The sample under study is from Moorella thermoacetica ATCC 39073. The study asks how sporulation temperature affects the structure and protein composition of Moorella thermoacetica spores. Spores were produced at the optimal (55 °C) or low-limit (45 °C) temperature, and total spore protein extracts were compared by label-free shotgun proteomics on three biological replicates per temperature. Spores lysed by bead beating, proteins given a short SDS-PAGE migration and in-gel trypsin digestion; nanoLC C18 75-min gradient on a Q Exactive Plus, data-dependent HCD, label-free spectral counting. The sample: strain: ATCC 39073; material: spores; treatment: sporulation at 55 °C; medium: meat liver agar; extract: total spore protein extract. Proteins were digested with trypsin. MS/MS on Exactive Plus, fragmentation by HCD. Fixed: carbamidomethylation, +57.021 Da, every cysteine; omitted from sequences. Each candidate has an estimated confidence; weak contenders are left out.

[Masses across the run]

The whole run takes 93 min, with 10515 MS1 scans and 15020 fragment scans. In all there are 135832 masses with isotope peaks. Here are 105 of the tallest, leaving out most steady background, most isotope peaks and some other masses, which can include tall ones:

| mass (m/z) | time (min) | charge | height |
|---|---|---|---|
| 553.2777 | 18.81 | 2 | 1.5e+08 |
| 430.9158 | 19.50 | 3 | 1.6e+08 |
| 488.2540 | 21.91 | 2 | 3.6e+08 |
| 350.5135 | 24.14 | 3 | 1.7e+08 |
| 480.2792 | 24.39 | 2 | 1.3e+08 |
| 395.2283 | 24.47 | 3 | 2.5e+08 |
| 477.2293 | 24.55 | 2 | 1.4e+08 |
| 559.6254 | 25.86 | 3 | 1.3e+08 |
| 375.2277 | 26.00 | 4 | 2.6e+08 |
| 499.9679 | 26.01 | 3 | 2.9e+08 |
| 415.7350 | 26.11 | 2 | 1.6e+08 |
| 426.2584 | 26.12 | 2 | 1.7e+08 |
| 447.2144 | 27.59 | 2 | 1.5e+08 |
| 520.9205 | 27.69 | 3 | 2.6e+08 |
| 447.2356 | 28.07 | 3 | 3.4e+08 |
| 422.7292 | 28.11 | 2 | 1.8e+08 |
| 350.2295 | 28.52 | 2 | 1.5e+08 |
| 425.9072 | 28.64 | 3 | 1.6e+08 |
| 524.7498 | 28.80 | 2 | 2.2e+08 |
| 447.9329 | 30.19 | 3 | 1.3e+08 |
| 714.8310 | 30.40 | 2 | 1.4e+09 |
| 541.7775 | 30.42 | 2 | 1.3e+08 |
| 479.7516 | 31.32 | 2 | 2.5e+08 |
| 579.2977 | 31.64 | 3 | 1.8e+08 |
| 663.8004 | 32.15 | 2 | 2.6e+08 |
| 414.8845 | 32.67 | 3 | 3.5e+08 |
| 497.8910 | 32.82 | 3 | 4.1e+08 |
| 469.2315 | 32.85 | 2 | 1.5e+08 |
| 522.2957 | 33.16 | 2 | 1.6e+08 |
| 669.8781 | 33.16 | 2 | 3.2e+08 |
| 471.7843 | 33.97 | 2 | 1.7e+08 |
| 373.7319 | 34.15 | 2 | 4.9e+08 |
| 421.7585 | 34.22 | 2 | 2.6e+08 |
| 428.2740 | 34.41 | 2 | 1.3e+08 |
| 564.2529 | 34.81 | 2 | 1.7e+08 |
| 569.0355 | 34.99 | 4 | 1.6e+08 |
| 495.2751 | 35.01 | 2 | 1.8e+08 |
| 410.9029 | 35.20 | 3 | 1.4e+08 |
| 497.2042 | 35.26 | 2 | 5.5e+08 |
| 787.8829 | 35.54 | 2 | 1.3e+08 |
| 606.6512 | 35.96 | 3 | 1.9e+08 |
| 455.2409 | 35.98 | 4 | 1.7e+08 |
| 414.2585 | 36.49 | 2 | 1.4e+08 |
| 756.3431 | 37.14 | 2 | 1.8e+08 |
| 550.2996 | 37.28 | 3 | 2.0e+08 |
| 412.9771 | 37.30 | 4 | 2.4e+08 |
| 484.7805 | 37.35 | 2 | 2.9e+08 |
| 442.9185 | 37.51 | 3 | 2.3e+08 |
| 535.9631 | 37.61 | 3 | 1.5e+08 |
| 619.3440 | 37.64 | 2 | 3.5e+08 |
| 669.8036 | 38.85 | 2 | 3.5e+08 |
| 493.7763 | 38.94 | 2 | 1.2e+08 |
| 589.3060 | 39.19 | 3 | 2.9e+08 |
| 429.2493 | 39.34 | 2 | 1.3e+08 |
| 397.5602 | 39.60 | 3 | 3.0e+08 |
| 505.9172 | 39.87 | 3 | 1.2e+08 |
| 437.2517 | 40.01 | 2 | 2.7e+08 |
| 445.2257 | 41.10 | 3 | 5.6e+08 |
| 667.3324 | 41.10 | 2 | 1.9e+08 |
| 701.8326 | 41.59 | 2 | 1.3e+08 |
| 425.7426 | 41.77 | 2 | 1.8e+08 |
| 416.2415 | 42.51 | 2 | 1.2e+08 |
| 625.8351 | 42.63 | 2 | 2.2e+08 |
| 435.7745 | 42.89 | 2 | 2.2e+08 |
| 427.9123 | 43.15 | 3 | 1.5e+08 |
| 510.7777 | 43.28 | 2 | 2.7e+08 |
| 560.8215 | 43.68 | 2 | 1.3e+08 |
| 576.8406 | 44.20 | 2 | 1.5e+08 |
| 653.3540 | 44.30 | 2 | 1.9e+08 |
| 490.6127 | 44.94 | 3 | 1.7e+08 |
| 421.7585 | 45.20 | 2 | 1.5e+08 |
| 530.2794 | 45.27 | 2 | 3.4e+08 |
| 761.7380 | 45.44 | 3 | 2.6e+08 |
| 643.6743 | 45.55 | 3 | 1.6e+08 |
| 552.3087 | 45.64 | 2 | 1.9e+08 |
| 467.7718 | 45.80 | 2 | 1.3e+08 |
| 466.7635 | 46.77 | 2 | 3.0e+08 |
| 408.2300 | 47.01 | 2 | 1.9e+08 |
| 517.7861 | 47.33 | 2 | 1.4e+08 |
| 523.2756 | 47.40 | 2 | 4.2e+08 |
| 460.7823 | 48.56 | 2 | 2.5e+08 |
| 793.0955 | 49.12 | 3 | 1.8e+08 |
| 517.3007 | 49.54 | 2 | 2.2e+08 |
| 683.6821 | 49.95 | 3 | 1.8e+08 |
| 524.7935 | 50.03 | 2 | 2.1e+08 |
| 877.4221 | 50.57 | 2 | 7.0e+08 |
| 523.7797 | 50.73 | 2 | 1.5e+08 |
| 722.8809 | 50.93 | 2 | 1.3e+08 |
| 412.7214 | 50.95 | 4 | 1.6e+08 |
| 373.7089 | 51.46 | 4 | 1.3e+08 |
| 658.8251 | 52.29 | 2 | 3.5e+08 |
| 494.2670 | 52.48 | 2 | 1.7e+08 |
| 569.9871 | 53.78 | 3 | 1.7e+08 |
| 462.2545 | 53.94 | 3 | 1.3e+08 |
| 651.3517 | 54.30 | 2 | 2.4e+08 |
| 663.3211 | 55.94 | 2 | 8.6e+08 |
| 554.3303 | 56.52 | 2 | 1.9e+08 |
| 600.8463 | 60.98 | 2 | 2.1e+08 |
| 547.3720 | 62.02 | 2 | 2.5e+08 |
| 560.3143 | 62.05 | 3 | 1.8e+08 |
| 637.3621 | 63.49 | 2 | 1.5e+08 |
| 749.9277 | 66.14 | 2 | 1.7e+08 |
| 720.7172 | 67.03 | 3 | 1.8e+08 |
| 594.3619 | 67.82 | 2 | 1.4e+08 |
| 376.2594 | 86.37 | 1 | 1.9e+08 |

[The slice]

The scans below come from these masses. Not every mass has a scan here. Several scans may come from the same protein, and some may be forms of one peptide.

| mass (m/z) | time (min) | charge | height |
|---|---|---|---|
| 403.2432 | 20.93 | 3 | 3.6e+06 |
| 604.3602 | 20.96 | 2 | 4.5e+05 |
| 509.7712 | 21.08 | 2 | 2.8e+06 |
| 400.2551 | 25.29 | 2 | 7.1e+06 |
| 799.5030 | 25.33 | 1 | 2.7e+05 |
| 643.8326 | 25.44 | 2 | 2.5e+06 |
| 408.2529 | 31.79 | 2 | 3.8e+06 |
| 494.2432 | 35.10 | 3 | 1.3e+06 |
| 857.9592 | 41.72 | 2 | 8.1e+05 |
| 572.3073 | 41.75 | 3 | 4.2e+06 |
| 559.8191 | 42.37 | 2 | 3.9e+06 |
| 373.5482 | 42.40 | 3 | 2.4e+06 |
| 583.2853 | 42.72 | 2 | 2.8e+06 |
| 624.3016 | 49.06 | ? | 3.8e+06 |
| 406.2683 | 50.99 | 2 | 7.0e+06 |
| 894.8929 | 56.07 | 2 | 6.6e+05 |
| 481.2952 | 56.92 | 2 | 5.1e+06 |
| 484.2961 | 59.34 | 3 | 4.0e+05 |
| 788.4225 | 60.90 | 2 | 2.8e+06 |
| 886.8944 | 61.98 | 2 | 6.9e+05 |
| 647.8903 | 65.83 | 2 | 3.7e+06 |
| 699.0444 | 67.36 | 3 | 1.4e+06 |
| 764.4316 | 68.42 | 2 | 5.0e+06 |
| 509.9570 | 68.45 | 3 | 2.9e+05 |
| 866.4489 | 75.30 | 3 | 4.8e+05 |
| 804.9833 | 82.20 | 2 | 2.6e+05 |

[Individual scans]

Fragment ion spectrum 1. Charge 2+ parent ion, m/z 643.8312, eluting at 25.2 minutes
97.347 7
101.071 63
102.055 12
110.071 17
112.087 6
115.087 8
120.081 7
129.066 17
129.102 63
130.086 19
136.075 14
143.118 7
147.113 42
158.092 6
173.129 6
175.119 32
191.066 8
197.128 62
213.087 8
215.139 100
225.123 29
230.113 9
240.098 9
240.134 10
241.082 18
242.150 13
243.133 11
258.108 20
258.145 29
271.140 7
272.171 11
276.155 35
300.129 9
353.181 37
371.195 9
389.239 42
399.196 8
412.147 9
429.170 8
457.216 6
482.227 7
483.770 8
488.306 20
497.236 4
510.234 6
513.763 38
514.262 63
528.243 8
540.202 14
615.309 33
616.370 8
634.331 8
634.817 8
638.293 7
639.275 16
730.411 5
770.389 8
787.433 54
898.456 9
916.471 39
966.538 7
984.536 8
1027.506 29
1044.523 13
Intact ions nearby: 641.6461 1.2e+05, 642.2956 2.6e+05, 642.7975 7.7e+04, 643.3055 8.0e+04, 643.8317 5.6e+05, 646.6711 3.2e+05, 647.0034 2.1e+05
Likeliest peptide: EIQEGNQVIEK
Confidence: very strong
Could also be: none
Interpreted peaks: 147.113 is y1, 276.155 is y2, 389.239 is y3, 488.306 is y4, 616.370 is y5, 730.411 is y6, 787.433 is y7, 916.471 is y8, 1044.523 is y9, 243.133 is b2, 371.195 is b3, 129.102 is y1-H2O, 130.086 is y1-NH3, 258.145 is y2-H2O, 898.456 is y8-H2O, 1027.506 is y9-NH3, 513.763 is y9-H2O²⁺, 514.262 is y9-NH3²⁺, 225.123 is b2-H2O, 353.181 is b3-H2O, 482.227 is b4-H2O, 102.055 is a1, 215.139 is a2, 230.113 is int. QE-CO, 240.098 is int. QE-H2O, 242.150 is int. IQ, 258.108 is int. QE, 300.129 is int. GNQ, 399.196 is int. GNQV, 429.170 is int. QEGN, 101.071 is imm. Q

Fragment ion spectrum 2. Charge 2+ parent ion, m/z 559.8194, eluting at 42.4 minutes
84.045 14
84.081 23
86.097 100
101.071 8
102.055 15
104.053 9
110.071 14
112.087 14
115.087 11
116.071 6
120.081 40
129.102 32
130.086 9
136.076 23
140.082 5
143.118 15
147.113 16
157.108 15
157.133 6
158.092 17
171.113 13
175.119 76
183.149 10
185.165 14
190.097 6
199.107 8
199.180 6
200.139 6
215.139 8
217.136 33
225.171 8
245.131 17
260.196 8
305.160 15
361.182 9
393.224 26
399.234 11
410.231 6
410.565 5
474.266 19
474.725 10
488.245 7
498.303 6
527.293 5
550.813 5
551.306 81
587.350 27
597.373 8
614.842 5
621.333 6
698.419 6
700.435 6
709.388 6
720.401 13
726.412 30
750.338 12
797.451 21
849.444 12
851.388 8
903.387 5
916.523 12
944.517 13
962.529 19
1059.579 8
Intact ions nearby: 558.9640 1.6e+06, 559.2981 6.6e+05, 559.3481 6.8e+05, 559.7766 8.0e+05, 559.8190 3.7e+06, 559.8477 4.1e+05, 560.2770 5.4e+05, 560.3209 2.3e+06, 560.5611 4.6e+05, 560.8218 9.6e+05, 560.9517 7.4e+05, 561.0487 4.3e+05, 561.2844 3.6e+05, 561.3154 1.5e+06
Likeliest peptide: RLEVVEAFR
Confidence: very strong
Could also be: none
Interpreted peaks: 175.119 is y1, 393.224 is y3, 621.333 is y5, 720.401 is y6, 849.444 is y7, 962.529 is y8, 399.234 is b3, 498.303 is b4, 597.373 is b5, 726.412 is b6, 797.451 is b7, 944.517 is b8, 157.108 is y1-H2O, 158.092 is y1-NH3, 305.160 is y2-NH3, 709.388 is b6-NH3, 698.419 is a6, 916.523 is a8, 550.813 is precursor-H2O²⁺, 551.306 is precursor-NH3²⁺, 84.045 is imm. E-H2O, 86.097 is imm. L/I, 102.055 is imm. E, 112.087 is imm. R-NH3, 120.081 is imm. F

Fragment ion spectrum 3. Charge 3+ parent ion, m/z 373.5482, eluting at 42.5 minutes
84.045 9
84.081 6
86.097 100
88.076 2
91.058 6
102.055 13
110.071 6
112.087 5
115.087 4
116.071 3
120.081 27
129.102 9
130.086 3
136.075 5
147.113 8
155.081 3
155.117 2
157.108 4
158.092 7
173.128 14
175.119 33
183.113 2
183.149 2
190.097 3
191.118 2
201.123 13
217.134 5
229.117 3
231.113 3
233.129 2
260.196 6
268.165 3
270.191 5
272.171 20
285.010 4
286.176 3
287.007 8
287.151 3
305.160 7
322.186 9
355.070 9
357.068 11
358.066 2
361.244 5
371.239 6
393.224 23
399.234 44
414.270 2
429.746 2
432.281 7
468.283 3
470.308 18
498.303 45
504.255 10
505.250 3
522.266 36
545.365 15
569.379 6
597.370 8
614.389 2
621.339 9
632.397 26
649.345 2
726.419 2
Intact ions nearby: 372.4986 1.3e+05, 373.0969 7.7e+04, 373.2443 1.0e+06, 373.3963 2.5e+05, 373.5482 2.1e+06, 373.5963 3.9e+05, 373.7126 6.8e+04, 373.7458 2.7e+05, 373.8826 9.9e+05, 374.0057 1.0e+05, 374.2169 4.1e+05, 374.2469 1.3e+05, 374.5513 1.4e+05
Same neutral mass as scan 2, at another charge and at about the same time. Shared peaks include scan 2's b3, b4, b5, b6, y1, y3 and y5.
Likeliest peptide: RLEVVEAFR
Confidence: very strong
Could also be: none
Interpreted peaks: 175.119 is y1, 322.186 is y2, 393.224 is y3, 522.266 is y4, 621.339 is y5, 270.191 is b2, 399.234 is b3, 498.303 is b4, 597.370 is b5, 726.419 is b6, 157.108 is y1-H2O, 158.092 is y1-NH3, 305.160 is y2-NH3, 504.255 is y4-H2O, 191.118 is b3-H2O²⁺, 371.239 is a3, 470.308 is a4, 569.379 is a5, 201.123 is int. EV-CO, 229.117 is int. EV, 84.045 is imm. E-H2O, 86.097 is imm. L/I, 102.055 is imm. E, 112.087 is imm. R-NH3, 120.081 is imm. F

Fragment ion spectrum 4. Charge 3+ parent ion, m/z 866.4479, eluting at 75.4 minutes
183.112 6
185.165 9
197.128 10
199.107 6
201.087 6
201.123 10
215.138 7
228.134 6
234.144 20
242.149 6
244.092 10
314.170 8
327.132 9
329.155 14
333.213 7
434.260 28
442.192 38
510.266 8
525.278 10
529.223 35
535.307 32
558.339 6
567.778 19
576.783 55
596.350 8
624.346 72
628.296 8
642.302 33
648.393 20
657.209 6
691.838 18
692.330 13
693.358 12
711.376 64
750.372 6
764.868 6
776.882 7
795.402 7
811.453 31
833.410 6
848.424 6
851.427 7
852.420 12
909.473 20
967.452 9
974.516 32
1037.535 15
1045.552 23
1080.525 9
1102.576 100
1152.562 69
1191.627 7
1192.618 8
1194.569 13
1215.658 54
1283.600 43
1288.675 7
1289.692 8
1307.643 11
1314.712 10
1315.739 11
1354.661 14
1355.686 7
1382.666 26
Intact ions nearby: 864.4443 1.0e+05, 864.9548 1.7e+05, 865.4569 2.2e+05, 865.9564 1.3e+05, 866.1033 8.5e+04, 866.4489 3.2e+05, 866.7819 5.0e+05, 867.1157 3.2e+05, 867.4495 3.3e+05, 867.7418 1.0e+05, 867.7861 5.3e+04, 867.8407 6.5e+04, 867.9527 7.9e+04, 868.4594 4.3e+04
Likeliest peptide: DGRPVVSPTQDMVLGAYYLTTVSK
Confidence: very strong
Could also be: none
Interpreted peaks: 234.144 is y2, 333.213 is y3, 434.260 is y4, 535.307 is y5, 648.393 is y6, 811.453 is y7, 974.516 is y8, 1045.552 is y9, 1102.576 is y10, 1215.658 is y11, 329.155 is b3, 525.278 is b5, 624.346 is b6, 711.376 is b7, 909.473 is b9, 1037.535 is b10, 1152.562 is b11, 576.783 is b11²⁺, 1283.600 is b12, 642.302 is b12²⁺, 1382.666 is b13, 691.838 is b13²⁺, 510.266 is b10-H2O²⁺, 567.778 is b11-H2O²⁺, 596.350 is a6, 183.112 is int. TV-H2O, 197.128 is int. PV, 199.107 is int. PT, 201.123 is int. TV, 215.138 is int. LT, 242.149 is int. LGA, 244.092 is int. QD, 327.132 is int. YY, 442.192 is int. PTQD

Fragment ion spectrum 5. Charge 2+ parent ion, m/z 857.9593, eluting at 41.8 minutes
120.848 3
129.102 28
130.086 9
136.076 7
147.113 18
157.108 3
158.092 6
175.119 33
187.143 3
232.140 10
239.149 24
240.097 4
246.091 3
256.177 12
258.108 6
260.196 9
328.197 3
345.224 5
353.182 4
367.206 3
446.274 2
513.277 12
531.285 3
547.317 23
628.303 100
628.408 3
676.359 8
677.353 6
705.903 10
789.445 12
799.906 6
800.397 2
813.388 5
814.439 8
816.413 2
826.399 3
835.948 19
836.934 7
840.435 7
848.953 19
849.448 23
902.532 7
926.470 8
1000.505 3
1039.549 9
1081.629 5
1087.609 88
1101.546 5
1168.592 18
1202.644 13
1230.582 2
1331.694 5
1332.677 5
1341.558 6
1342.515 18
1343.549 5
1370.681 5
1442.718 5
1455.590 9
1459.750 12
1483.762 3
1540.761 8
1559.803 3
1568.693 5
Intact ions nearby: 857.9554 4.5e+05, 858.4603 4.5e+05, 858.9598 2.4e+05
Likeliest peptide: VRQEDGQLLETTIGR
Confidence: weak
Could also be: VRQEDGQILETTIGR [weak]
The sequence fits with Ile and with Leu.
Interpreted peaks (best match): 175.119 is y1, 232.140 is y2, 345.224 is y3, 446.274 is y4, 547.317 is y5, 676.359 is y6, 789.445 is y7, 902.532 is y8, 1087.609 is y10, 1202.644 is y11, 1331.694 is y12, 1459.750 is y13, 256.177 is b2, 513.277 is b4, 628.303 is b5, 813.388 is b7, 926.470 is b8, 1039.549 is b9, 1168.592 is b10, 1370.681 is b12, 1483.762 is b13, 157.108 is y1-H2O, 158.092 is y1-NH3, 328.197 is y3-NH3, 1442.718 is y13-NH3, 799.906 is y14-NH3²⁺, 239.149 is b2-NH3, 367.206 is b3-NH3, 848.953 is precursor-H2O²⁺, 849.448 is precursor-NH3²⁺, 240.097 is int. QE-H2O, 258.108 is int. QE

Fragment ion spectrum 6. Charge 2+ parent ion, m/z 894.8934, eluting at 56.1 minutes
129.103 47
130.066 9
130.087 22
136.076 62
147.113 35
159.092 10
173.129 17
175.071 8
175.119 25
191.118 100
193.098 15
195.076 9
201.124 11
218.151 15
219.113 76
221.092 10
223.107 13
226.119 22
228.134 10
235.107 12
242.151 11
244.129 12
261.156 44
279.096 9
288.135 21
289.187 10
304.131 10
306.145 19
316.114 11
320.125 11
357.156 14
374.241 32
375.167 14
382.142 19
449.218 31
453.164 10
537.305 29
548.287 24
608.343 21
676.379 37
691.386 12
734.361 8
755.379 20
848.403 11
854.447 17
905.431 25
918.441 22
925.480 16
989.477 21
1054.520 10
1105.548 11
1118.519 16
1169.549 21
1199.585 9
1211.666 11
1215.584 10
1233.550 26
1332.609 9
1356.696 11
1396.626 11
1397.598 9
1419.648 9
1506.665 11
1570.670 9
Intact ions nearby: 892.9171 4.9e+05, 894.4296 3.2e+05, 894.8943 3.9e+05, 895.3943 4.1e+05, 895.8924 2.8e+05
Likeliest peptide: AFSSYDEAYM(ox)AYLNK
Confidence: very strong
Could also be: none
Interpreted peaks: 147.113 is y1, 261.156 is y2, 374.241 is y3, 537.305 is y4, 608.343 is y5, 755.379 is y6, 918.441 is y7, 989.477 is y8, 1118.519 is y9, 1233.550 is y10, 1396.626 is y11, 1570.670 is y13, 219.113 is b2, 306.145 is b3, 129.103 is y1-H2O, 130.087 is y1-NH3, 244.129 is y2-NH3, 854.447 is y7-CH4SO, 925.480 is y8-CH4SO, 1054.520 is y9-CH4SO, 1169.549 is y10-CH4SO, 1332.609 is y11-CH4SO, 1419.648 is y12-CH4SO, 288.135 is b3-H2O, 375.167 is b4-H2O, 191.118 is a2, 175.071 is int. SS, 228.134 is int. LN, 235.107 is int. FS, 279.096 is int. YD, 316.114 is int. DEA, 382.142 is int. AYM(ox), 453.164 is int. SSYD, 136.076 is imm. Y

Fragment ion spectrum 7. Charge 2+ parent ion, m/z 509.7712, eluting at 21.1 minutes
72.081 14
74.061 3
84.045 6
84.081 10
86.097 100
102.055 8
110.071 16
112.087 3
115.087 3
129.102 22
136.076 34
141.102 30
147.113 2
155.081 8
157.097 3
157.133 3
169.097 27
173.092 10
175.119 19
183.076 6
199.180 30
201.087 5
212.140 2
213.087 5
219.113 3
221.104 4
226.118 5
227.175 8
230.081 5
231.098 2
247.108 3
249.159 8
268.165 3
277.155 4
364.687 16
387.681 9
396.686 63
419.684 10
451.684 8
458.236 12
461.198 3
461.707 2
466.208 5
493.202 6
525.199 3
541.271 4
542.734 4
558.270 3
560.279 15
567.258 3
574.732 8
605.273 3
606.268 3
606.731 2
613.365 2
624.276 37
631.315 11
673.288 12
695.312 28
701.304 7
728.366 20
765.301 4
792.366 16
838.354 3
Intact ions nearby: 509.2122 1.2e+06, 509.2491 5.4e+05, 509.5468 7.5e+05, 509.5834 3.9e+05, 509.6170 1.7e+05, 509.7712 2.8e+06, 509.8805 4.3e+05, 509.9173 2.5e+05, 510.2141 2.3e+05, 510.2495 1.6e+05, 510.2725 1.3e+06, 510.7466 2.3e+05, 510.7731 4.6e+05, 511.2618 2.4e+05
Likeliest peptide: LIPAGTGM(ox)SR
Confidence: very strong
Could also be: none
Interpreted peaks: 175.119 is y1, 466.208 is y4, 567.258 is y5, 624.276 is y6, 695.312 is y7, 792.366 is y8, 396.686 is y8²⁺, 227.175 is b2, 560.279 is y6-CH4SO, 606.268 is y6-H2O, 631.315 is y7-CH4SO, 728.366 is y8-CH4SO, 364.687 is y8-CH4SO²⁺, 387.681 is y8-H2O²⁺, 199.180 is a2, 141.102 is int. PA-CO, 169.097 is int. PA, 226.118 is int. PAG, 74.061 is imm. T, 86.097 is imm. L/I, 112.087 is imm. R-NH3

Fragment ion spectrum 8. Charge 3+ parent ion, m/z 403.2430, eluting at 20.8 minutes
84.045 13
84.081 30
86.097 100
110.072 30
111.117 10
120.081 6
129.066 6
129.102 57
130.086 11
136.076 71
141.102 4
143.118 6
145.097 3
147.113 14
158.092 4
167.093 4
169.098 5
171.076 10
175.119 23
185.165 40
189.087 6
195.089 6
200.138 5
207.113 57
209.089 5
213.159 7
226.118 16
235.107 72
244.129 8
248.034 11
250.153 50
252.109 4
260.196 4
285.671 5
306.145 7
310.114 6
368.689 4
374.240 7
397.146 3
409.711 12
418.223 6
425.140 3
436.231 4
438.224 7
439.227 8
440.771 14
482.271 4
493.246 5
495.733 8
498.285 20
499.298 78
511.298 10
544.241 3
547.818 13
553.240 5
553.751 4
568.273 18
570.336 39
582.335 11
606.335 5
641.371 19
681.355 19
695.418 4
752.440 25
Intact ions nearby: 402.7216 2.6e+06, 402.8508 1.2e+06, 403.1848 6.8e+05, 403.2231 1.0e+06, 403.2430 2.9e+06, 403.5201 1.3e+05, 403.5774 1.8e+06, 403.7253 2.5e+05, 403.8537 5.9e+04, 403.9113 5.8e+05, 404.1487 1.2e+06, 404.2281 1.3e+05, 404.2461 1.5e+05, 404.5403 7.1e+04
Likeliest peptide: LVDKGLAHNIK
Confidence: very strong
Could also be: none
Interpreted peaks: 147.113 is y1, 260.196 is y2, 374.240 is y3, 511.298 is y4, 582.335 is y5, 695.418 is y6, 752.440 is y7, 440.771 is y8²⁺, 498.285 is y9²⁺, 547.818 is y10²⁺, 213.159 is b2, 129.102 is y1-H2O, 130.086 is y1-NH3, 185.165 is a2, 436.231 is int. LAHN, 84.081 is imm. K-NH3, 86.097 is imm. L/I, 110.072 is imm. H
Probably co-isolated: YAAPGAVR (2+, m/z 402.72): 175.119 is y1, 235.107 is b2, 306.145 is b3, 499.298 is y5, 570.336 is y6, 641.371 is y7

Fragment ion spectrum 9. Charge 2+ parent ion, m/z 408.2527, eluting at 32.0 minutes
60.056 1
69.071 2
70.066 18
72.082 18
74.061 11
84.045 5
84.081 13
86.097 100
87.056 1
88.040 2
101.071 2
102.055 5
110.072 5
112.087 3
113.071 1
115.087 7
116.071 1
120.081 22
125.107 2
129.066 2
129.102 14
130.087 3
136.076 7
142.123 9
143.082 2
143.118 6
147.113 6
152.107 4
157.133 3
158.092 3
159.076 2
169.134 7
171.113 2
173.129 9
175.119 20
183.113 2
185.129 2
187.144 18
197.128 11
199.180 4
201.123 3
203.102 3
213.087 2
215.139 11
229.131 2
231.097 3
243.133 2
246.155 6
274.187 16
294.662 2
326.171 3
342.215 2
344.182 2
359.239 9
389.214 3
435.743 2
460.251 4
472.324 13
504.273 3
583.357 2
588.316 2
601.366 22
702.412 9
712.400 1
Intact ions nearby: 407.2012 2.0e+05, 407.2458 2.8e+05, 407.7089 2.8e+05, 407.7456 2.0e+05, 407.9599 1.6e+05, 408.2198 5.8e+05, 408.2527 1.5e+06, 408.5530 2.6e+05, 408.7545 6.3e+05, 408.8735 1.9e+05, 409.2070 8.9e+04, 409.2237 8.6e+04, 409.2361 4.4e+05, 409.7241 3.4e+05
Likeliest peptide: LTEIIAR
Confidence: very strong
Could also be: none
Interpreted peaks: 175.119 is y1, 246.155 is y2, 359.239 is y3, 472.324 is y4, 601.366 is y5, 702.412 is y6, 215.139 is b2, 344.182 is b3, 158.092 is y1-NH3, 229.131 is y2-NH3, 342.215 is y3-NH3, 583.357 is y5-H2O, 197.128 is b2-H2O, 326.171 is b3-H2O, 187.144 is a2, 157.133 is int. IA-CO, 185.129 is int. IA, 203.102 is int. TE-CO, 213.087 is int. TE-H2O, 231.097 is int. TE, 243.133 is int. EI, 74.061 is imm. T, 84.045 is imm. E-H2O, 86.097 is imm. L/I, 102.055 is imm. E, 112.087 is imm. R-NH3

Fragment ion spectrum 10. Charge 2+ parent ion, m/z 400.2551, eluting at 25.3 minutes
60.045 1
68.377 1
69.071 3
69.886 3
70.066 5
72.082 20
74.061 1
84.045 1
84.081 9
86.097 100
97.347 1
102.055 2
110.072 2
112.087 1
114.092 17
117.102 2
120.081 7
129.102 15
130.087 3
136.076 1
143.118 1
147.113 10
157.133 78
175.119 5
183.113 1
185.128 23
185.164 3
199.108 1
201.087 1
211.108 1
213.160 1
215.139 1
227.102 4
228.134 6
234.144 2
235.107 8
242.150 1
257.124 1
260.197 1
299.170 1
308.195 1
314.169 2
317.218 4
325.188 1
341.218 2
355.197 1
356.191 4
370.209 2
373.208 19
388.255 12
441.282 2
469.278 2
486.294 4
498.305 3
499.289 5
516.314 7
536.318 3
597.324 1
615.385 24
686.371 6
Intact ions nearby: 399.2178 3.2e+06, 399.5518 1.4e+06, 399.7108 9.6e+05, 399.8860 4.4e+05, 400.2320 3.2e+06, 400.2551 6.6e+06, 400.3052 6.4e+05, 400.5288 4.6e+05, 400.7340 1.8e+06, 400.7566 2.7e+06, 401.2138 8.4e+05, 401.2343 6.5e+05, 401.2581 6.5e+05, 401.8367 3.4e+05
Likeliest peptide: AIVQAGIK
Confidence: very strong
Could also be: none
Interpreted peaks: 147.113 is y1, 260.197 is y2, 317.218 is y3, 388.255 is y4, 516.314 is y5, 615.385 is y6, 308.195 is y6²⁺, 185.128 is b2, 129.102 is y1-H2O, 130.087 is y1-NH3, 499.289 is y5-NH3, 157.133 is a2, 185.164 is int. IV-CO, 213.160 is int. IV, 228.134 is int. VQ, 242.150 is int. AGI, 257.124 is int. QAG, 299.170 is int. VQA, 341.218 is int. IVQ, 356.191 is int. VQAG, 370.209 is int. QAGI, 72.082 is imm. V, 84.045 is imm. Q-NH3, 84.081 is imm. K-NH3, 86.097 is imm. L/I

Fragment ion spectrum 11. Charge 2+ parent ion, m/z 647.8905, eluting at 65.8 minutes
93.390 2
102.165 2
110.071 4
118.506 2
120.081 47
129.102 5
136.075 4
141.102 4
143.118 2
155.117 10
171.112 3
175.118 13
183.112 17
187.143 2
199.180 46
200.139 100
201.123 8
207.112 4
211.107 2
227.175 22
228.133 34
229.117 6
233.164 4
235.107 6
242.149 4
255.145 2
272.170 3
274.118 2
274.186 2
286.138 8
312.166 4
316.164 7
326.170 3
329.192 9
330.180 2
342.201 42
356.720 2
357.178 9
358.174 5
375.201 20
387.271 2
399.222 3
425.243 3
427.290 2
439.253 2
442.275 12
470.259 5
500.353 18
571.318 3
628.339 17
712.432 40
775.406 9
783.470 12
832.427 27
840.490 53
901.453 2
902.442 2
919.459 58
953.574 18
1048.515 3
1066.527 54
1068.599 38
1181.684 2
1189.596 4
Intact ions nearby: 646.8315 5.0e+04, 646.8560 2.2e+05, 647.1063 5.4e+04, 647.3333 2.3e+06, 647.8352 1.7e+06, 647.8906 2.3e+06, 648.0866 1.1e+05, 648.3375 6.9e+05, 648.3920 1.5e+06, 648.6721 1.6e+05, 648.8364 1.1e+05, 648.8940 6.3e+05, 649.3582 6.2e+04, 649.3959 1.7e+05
Likeliest peptide: LLDLGAPDIIVR
Confidence: very strong
Could also be: none
Interpreted peaks: 175.118 is y1, 274.186 is y2, 387.271 is y3, 500.353 is y4, 712.432 is y6, 356.720 is y6²⁺, 783.470 is y7, 840.490 is y8, 953.574 is y9, 1068.599 is y10, 1181.684 is y11, 227.175 is b2, 342.201 is b3, 199.180 is a2, 242.149 is int. LGA, 286.138 is int. DLG, 326.170 is int. PDI, 357.178 is int. DLGA, 399.222 is int. LDLG, 439.253 is int. PDII
Probably co-isolated: NLFSGFGEIGPR (2+, m/z 647.33): 228.133 is b2, 272.170 is y2, 329.192 is y3, 375.201 is b3, 442.275 is y4, 571.318 is y5, 628.339 is y6, 775.406 is y7, 832.427 is y8, 919.459 is y9, 1066.527 is y10

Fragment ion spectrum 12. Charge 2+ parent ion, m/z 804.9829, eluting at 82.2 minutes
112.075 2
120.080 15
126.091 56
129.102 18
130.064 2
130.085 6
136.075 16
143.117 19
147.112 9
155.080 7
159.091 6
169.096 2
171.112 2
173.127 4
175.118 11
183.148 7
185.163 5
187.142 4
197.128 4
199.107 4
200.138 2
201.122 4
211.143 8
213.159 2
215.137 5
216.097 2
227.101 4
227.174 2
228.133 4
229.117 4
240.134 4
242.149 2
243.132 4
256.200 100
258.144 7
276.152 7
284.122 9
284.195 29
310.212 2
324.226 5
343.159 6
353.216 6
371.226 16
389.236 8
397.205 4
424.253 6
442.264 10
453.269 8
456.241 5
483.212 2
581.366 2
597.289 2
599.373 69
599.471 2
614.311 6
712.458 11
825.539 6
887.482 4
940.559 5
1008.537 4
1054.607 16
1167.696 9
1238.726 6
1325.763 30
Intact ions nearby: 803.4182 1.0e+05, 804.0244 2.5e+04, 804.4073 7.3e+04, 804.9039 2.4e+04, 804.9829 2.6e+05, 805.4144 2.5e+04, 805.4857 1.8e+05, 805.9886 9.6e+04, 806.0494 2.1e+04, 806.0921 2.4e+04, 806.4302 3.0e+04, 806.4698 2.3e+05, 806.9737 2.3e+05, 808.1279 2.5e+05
Likeliest peptide: no reliable match

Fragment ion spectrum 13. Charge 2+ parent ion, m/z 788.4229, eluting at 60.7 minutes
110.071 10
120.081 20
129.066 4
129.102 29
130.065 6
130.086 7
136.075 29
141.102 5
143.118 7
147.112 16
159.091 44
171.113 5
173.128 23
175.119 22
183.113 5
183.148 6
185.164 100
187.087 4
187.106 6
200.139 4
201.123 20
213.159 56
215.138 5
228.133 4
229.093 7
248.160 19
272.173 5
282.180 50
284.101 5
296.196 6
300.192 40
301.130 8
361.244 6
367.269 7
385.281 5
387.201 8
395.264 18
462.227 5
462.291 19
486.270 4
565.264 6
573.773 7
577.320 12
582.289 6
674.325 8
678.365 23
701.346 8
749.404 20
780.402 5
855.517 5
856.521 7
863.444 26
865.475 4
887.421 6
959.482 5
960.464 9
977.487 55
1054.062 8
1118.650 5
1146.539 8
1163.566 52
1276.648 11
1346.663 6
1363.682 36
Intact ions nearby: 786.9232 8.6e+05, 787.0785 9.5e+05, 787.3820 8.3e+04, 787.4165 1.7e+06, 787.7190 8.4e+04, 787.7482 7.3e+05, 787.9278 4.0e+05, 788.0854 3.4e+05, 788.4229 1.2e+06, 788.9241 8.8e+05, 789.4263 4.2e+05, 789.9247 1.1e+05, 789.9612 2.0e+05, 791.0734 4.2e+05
Likeliest peptide: VISLWNNATDTLTK
Confidence: very strong
Could also be: none
Interpreted peaks: 147.112 is y1, 248.160 is y2, 361.244 is y3, 462.291 is y4, 577.320 is y5, 678.365 is y6, 749.404 is y7, 863.444 is y8, 977.487 is y9, 1163.566 is y10, 582.289 is y10²⁺, 1276.648 is y11, 1363.682 is y12, 213.159 is b2, 300.192 is b3, 129.102 is y1-H2O, 130.086 is y1-NH3, 959.482 is y9-H2O, 960.464 is y9-NH3, 1146.539 is y10-NH3, 573.773 is y10-NH3²⁺, 1346.663 is y12-NH3, 282.180 is b3-H2O, 395.264 is b4-H2O, 185.164 is a2, 173.128 is int. IS-CO, 183.113 is int. IS-H2O, 201.123 is int. IS, 215.138 is int. TL, 229.093 is int. NN, 301.130 is int. WN, 387.201 is int. SLW, 159.091 is imm. W

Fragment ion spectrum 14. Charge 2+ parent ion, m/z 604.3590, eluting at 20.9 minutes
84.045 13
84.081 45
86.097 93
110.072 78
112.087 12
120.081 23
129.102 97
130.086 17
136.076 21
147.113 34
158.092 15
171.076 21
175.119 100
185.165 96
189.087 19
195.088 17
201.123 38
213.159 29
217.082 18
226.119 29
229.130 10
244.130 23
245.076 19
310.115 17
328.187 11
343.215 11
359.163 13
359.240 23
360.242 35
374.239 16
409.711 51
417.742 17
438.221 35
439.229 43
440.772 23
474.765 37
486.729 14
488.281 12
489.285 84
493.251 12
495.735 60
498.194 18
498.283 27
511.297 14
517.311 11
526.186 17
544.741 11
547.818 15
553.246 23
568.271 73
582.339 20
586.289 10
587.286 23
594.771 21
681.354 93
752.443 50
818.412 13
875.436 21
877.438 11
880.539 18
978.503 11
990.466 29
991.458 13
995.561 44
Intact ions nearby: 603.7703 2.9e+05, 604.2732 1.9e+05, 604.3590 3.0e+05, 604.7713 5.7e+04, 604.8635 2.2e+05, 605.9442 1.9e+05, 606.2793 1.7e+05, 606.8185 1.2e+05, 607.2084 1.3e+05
Same neutral mass as scan 8, at another charge and at about the same time. Recurring here: that scan's y1, y3, y4, y5, y7, y8²⁺, y9²⁺ and y10²⁺.
Likeliest peptide: LVDKGLAHNIK
Confidence: very strong
Could also be: none
Interpreted peaks: 147.113 is y1, 374.239 is y3, 511.297 is y4, 582.339 is y5, 752.443 is y7, 880.539 is y8, 440.772 is y8²⁺, 995.561 is y9, 498.283 is y9²⁺, 547.818 is y10²⁺, 213.159 is b2, 328.187 is b3, 417.742 is b8²⁺, 474.765 is b9²⁺, 129.102 is y1-H2O, 130.086 is y1-NH3, 489.285 is y9-H2O²⁺, 185.165 is a2, 84.081 is imm. K-NH3, 86.097 is imm. L/I, 110.072 is imm. H
Probably co-isolated: TDDGHLETYR (2+, m/z 603.77): 175.119 is y1, 217.082 is b2, 439.229 is y3, 526.186 is b5, 568.271 is y4, 681.354 is y5, 818.412 is y6, 875.436 is y7, 990.466 is y8

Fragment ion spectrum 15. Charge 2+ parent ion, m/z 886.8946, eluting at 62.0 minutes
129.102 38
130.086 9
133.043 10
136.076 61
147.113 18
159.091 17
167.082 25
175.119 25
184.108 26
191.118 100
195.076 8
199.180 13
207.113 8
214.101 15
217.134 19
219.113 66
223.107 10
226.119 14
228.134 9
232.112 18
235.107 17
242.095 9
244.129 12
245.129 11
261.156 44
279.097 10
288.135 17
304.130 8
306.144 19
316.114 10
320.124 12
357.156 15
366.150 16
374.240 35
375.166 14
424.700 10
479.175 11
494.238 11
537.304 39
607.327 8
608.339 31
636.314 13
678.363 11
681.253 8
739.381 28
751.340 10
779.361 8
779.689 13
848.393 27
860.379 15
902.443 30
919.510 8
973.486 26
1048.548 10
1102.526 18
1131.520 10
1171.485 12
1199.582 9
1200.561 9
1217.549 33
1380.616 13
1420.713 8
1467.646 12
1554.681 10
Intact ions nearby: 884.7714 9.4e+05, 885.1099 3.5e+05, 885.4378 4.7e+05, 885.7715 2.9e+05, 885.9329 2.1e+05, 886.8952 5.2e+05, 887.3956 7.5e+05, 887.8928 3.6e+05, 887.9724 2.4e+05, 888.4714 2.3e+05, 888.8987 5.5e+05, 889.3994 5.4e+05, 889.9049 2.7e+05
Relative to scan 6, the neutral mass is about 16.00 Da lighter. The peaks in common include that scan's b2, b3, y1, y2, y3, y4 and y5. Shifted by that mass: scan 6's y6 to 739.381, y7 to 902.443, y8 to 973.486, y9 to 1102.526, y10 to 1217.549.
Likeliest peptide: AFSSYDEAYMAYLNK
Confidence: very strong
Could also be: none
Interpreted peaks: 147.113 is y1, 261.156 is y2, 374.240 is y3, 537.304 is y4, 608.339 is y5, 739.381 is y6, 902.443 is y7, 973.486 is y8, 1102.526 is y9, 1217.549 is y10, 1380.616 is y11, 1467.646 is y12, 1554.681 is y13, 219.113 is b2, 306.144 is b3, 129.102 is y1-H2O, 130.086 is y1-NH3, 244.129 is y2-NH3, 288.135 is b3-H2O, 375.166 is b4-H2O, 191.118 is a2, 207.113 is int. FS-CO, 228.134 is int. LN, 235.107 is int. FS, 279.097 is int. YD, 316.114 is int. DEA, 366.150 is int. AYM, 479.175 is int. YDEA, 136.076 is imm. Y

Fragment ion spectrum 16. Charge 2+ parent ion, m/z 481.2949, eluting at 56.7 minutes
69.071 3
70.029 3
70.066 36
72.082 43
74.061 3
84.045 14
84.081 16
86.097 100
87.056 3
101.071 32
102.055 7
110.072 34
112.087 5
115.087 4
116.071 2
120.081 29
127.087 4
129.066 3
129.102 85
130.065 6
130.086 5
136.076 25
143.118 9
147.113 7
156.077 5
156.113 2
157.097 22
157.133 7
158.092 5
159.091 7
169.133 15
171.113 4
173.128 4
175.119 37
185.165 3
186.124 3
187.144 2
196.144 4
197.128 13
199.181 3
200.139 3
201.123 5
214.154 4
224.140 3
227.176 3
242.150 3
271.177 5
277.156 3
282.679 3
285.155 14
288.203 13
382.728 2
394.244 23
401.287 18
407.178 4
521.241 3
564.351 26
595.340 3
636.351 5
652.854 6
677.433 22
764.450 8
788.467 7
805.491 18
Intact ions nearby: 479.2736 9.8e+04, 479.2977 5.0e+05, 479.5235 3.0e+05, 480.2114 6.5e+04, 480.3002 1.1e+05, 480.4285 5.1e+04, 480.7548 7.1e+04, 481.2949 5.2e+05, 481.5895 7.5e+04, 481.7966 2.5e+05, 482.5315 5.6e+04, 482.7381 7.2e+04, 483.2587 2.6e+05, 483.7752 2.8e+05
Likeliest peptide: GVQLYLLR
Confidence: very strong
Could also be: none
Interpreted peaks: 175.119 is y1, 288.203 is y2, 401.287 is y3, 564.351 is y4, 282.679 is y4²⁺, 677.433 is y5, 805.491 is y6, 157.097 is b2, 285.155 is b3, 158.092 is y1-NH3, 271.177 is y2-NH3, 788.467 is y6-NH3, 129.102 is a2, 199.181 is int. LL-CO, 214.154 is int. QL-CO, 227.176 is int. LL, 242.150 is int. QL, 277.156 is int. LY, 72.082 is imm. V, 84.045 is imm. Q-NH3, 86.097 is imm. L/I, 101.071 is imm. Q, 112.087 is imm. R-NH3, 136.076 is imm. Y

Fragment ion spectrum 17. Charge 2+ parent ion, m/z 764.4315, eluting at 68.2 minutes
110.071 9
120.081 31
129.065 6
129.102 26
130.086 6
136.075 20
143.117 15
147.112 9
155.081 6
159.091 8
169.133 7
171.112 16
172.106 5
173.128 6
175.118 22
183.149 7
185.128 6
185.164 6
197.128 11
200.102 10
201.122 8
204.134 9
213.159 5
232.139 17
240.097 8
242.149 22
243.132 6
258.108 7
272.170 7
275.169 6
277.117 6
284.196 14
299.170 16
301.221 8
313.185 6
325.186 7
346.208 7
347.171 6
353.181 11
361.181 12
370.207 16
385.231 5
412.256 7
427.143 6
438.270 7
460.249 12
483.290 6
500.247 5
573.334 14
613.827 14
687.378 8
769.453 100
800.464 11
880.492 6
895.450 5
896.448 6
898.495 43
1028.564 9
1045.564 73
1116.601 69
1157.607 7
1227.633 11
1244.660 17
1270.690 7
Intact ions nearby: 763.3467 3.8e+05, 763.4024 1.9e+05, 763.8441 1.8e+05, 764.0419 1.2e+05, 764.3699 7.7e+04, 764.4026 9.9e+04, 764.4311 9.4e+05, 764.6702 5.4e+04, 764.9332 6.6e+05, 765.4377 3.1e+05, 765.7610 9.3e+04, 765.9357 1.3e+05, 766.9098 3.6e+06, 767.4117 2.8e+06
Likeliest peptide: LGIQAFEPVLVEGR
Confidence: very strong
Could also be: none
Interpreted peaks: 175.118 is y1, 232.139 is y2, 361.181 is y3, 460.249 is y4, 573.334 is y5, 769.453 is y7, 385.231 is y7²⁺, 898.495 is y8, 1045.564 is y9, 1116.601 is y10, 1244.660 is y11, 171.112 is b2, 284.196 is b3, 412.256 is b4, 483.290 is b5, 880.492 is y8-H2O, 1227.633 is y11-NH3, 613.827 is y11-H2O²⁺, 143.117 is a2, 169.133 is int. PV-CO, 172.106 is int. QA-CO, 185.164 is int. VL-CO, 197.128 is int. PV, 200.102 is int. QA, 213.159 is int. VL, 242.149 is int. IQ, 277.117 is int. FE, 299.170 is int. GIQ, 313.185 is int. IQA, 347.171 is int. QAF, 370.207 is int. GIQA, 120.081 is imm. F

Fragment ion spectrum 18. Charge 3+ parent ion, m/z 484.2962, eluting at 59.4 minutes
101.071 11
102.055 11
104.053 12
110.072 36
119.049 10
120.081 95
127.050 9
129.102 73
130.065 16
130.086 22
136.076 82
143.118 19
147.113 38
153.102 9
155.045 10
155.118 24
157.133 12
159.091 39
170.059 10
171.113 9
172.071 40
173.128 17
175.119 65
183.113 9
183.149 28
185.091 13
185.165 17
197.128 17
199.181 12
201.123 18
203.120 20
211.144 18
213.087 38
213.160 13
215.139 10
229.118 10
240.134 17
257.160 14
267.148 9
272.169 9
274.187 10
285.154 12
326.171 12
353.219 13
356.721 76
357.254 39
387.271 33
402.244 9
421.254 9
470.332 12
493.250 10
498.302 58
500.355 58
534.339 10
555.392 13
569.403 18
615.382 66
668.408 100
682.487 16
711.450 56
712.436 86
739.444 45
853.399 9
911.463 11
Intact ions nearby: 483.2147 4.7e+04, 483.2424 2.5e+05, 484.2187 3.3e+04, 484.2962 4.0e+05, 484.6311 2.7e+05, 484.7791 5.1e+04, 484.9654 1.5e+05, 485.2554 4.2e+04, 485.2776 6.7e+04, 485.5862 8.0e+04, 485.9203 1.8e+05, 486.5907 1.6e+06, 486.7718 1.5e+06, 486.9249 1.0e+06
Against scan 11, this peptide measures about 156.10 Da heavier. The peaks in common include that scan's y1, y2, y3, y4, y6 and y6²⁺. Moved by the same mass: that scan's b3 to 498.302 (b4 here).
Likeliest peptide: RLLDLGAPDIIVR
Confidence: very strong
Could also be: none
Interpreted peaks: 175.119 is y1, 274.187 is y2, 387.271 is y3, 500.355 is y4, 615.382 is y5, 712.436 is y6, 356.721 is y6²⁺, 498.302 is b4, 668.408 is b6, 739.444 is b7, 257.160 is y2-NH3, 711.450 is a7, 326.171 is int. PDI

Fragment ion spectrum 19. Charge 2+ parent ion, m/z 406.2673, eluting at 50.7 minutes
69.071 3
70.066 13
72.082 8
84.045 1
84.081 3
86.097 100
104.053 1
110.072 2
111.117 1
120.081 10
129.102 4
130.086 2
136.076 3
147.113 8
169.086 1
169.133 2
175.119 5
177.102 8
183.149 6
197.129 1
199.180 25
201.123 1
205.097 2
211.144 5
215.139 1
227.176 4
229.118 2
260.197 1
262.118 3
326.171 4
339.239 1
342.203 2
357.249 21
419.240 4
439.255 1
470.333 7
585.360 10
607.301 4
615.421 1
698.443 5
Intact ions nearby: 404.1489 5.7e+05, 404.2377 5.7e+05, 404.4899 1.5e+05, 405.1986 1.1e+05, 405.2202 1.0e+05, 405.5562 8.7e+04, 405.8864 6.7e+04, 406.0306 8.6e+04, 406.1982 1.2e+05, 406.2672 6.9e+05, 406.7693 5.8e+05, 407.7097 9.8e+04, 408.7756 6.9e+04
Likeliest peptide: IIDLPIK
Confidence: very strong
Could also be: none
Interpreted peaks: 147.113 is y1, 260.197 is y2, 357.249 is y3, 470.333 is y4, 585.360 is y5, 698.443 is y6, 227.176 is b2, 342.203 is b3, 129.102 is y1-H2O, 130.086 is y1-NH3, 339.239 is y3-H2O, 199.180 is a2, 183.149 is int. LP-CO, 201.123 is int. ID-CO, 211.144 is int. LP, 229.118 is int. ID, 326.171 is int. DLP, 439.255 is int. IDLP, 70.066 is imm. P, 84.081 is imm. K-NH3, 86.097 is imm. L/I

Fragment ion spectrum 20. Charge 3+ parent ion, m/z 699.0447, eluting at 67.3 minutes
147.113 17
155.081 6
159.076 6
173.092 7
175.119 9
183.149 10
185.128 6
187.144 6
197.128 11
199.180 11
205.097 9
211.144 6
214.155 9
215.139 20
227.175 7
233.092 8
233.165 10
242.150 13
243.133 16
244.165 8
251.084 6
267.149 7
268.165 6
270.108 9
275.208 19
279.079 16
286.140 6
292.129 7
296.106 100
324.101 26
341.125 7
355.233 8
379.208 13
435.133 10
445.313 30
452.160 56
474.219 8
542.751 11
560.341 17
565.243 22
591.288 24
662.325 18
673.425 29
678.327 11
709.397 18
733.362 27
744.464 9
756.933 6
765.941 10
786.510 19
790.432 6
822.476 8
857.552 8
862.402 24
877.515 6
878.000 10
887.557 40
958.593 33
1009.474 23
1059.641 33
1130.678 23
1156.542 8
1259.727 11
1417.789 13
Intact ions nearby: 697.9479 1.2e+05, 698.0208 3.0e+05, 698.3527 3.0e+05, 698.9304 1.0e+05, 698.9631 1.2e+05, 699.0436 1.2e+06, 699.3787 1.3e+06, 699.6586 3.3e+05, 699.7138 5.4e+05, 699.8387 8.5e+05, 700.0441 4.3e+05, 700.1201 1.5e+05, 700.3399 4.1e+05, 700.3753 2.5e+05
Likeliest peptide: CYQLLGTEATATLLDGIKK
Confidence: very strong
Could also be: none
Interpreted peaks: 147.113 is y1, 275.208 is y2, 445.313 is y4, 560.341 is y5, 673.425 is y6, 786.510 is y7, 887.557 is y8, 958.593 is y9, 1059.641 is y10, 1130.678 is y11, 1259.727 is y12, 1417.789 is y14, 709.397 is y14²⁺, 765.941 is y15²⁺, 822.476 is y16²⁺, 324.101 is b2, 452.160 is b3, 565.243 is b4, 678.327 is b5, 756.933 is y15-H2O²⁺, 877.515 is y17-H2O²⁺, 878.000 is y17-NH3²⁺, 435.133 is b3-NH3, 296.106 is a2, 155.081 is int. AT-H2O, 159.076 is int. GT, 173.092 is int. AT, 187.144 is int. TL-CO, 197.128 is int. TL-H2O, 199.180 is int. LL-CO, 214.155 is int. QL-CO, 215.139 is int. TL, 227.175 is int. LL, 242.150 is int. QL, 286.140 is int. LDG, 292.129 is int. YQ, 355.233 is int. QLL
Probably co-isolated: ELFFEAAPDFGR (2+, m/z 699.84): 175.119 is y1, 243.133 is b2, 379.208 is y3, 591.288 is y5, 662.325 is y6, 733.362 is y7, 862.402 is y8, 1009.474 is y9, 1156.542 is y10

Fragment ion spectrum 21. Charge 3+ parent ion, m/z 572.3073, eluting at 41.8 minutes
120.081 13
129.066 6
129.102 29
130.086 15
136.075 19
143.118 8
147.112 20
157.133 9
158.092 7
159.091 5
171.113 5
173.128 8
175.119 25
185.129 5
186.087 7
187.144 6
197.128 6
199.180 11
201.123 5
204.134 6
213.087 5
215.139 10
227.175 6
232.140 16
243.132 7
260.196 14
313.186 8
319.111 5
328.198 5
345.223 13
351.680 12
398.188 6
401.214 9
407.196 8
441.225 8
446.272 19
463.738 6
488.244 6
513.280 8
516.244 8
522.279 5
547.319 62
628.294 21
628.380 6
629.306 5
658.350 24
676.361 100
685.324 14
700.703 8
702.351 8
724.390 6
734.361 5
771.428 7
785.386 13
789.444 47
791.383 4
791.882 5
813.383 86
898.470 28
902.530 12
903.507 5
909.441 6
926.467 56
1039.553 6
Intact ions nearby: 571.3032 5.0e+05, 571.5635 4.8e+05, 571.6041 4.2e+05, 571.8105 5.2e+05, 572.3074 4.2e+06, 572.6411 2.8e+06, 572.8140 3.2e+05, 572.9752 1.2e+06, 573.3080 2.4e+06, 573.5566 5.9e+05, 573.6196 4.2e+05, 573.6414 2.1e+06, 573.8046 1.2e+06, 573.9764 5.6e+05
Likeliest peptide: VRQEDGQLLETTIGR
Confidence: weak
Could also be: VRQEDGQILETTIGR [weak]
The sequence fits with Ile and with Leu.
Interpreted peaks (best match): 175.119 is y1, 232.140 is y2, 345.223 is y3, 446.272 is y4, 547.319 is y5, 676.361 is y6, 789.444 is y7, 902.530 is y8, 513.280 is b4, 685.324 is b6, 813.383 is b7, 407.196 is b7²⁺, 926.467 is b8, 463.738 is b8²⁺, 1039.553 is b9, 158.092 is y1-NH3, 328.198 is y3-NH3, 658.350 is y6-H2O, 771.428 is y7-H2O, 120.081 is b2-NH3²⁺, 398.188 is b7-H2O²⁺, 909.441 is b8-NH3, 785.386 is a7, 898.470 is a8, 143.118 is int. IG-CO, 171.113 is int. IG, 186.087 is int. GQ, 187.144 is int. TI-CO, 197.128 is int. TI-H2O, 199.180 is int. LL-CO, 215.139 is int. TI, 227.175 is int. LL, 243.132 is int. LE

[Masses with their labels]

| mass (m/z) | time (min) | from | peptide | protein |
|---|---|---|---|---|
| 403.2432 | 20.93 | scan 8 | LVDKGLAHNIK | rpoC |
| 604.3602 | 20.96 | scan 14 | LVDKGLAHNIK | rpoC |
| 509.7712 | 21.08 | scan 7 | LIPAGTGM(ox)SR | rpoC |
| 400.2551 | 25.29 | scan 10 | AIVQAGIK | rpoC |
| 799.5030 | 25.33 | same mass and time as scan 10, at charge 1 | AIVQAGIK | rpoC |
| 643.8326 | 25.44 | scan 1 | EIQEGNQVIEK | rpoC |
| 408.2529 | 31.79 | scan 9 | LTEIIAR | rpoC |
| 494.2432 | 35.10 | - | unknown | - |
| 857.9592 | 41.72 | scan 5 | VRQEDGQLLETTIGR (I or L uncertain) | rpoC |
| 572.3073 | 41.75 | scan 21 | VRQEDGQLLETTIGR (I or L uncertain) | rpoC |
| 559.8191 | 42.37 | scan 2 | RLEVVEAFR | rpoC |
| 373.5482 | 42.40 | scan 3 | RLEVVEAFR | rpoC |
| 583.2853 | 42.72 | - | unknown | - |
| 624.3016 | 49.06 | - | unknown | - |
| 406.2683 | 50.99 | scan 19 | IIDLPIK | rpoC |
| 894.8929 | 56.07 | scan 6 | AFSSYDEAYM(ox)AYLNK | rpoC |
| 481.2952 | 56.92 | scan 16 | GVQLYLLR | rpoC |
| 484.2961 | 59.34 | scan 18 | RLLDLGAPDIIVR | rpoC |
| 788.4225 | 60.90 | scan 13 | VISLWNNATDTLTK | rpoC |
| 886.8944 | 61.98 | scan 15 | AFSSYDEAYMAYLNK | rpoC |
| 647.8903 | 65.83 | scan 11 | LLDLGAPDIIVR | rpoC |
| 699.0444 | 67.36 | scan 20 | CYQLLGTEATATLLDGIKK | rpoC |
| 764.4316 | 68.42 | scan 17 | LGIQAFEPVLVEGR | rpoC |
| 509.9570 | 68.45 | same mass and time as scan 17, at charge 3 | LGIQAFEPVLVEGR | rpoC |
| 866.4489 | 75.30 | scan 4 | DGRPVVSPTQDMVLGAYYLTTVSK | rpoC |
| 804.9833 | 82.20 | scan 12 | unknown | - |

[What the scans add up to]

- Scans 1, 2, 3, 4, 5, 6, 7, 8, 9, 10, 11, 13, 14, 15, 16, 17, 18, 19, 20 and 21: 16 peptides of DNA-directed RNA polymerase subunit beta' (rpoC, Q2RFP0). These scans cover residues 209-217, 270-282, 374-384, 421-434, 484-507, 515-529, 539-553, 578-603, 659-672, 716-722, 786-796, 833-840, 1000-1007 and 1128-1137 of its 1164 residues.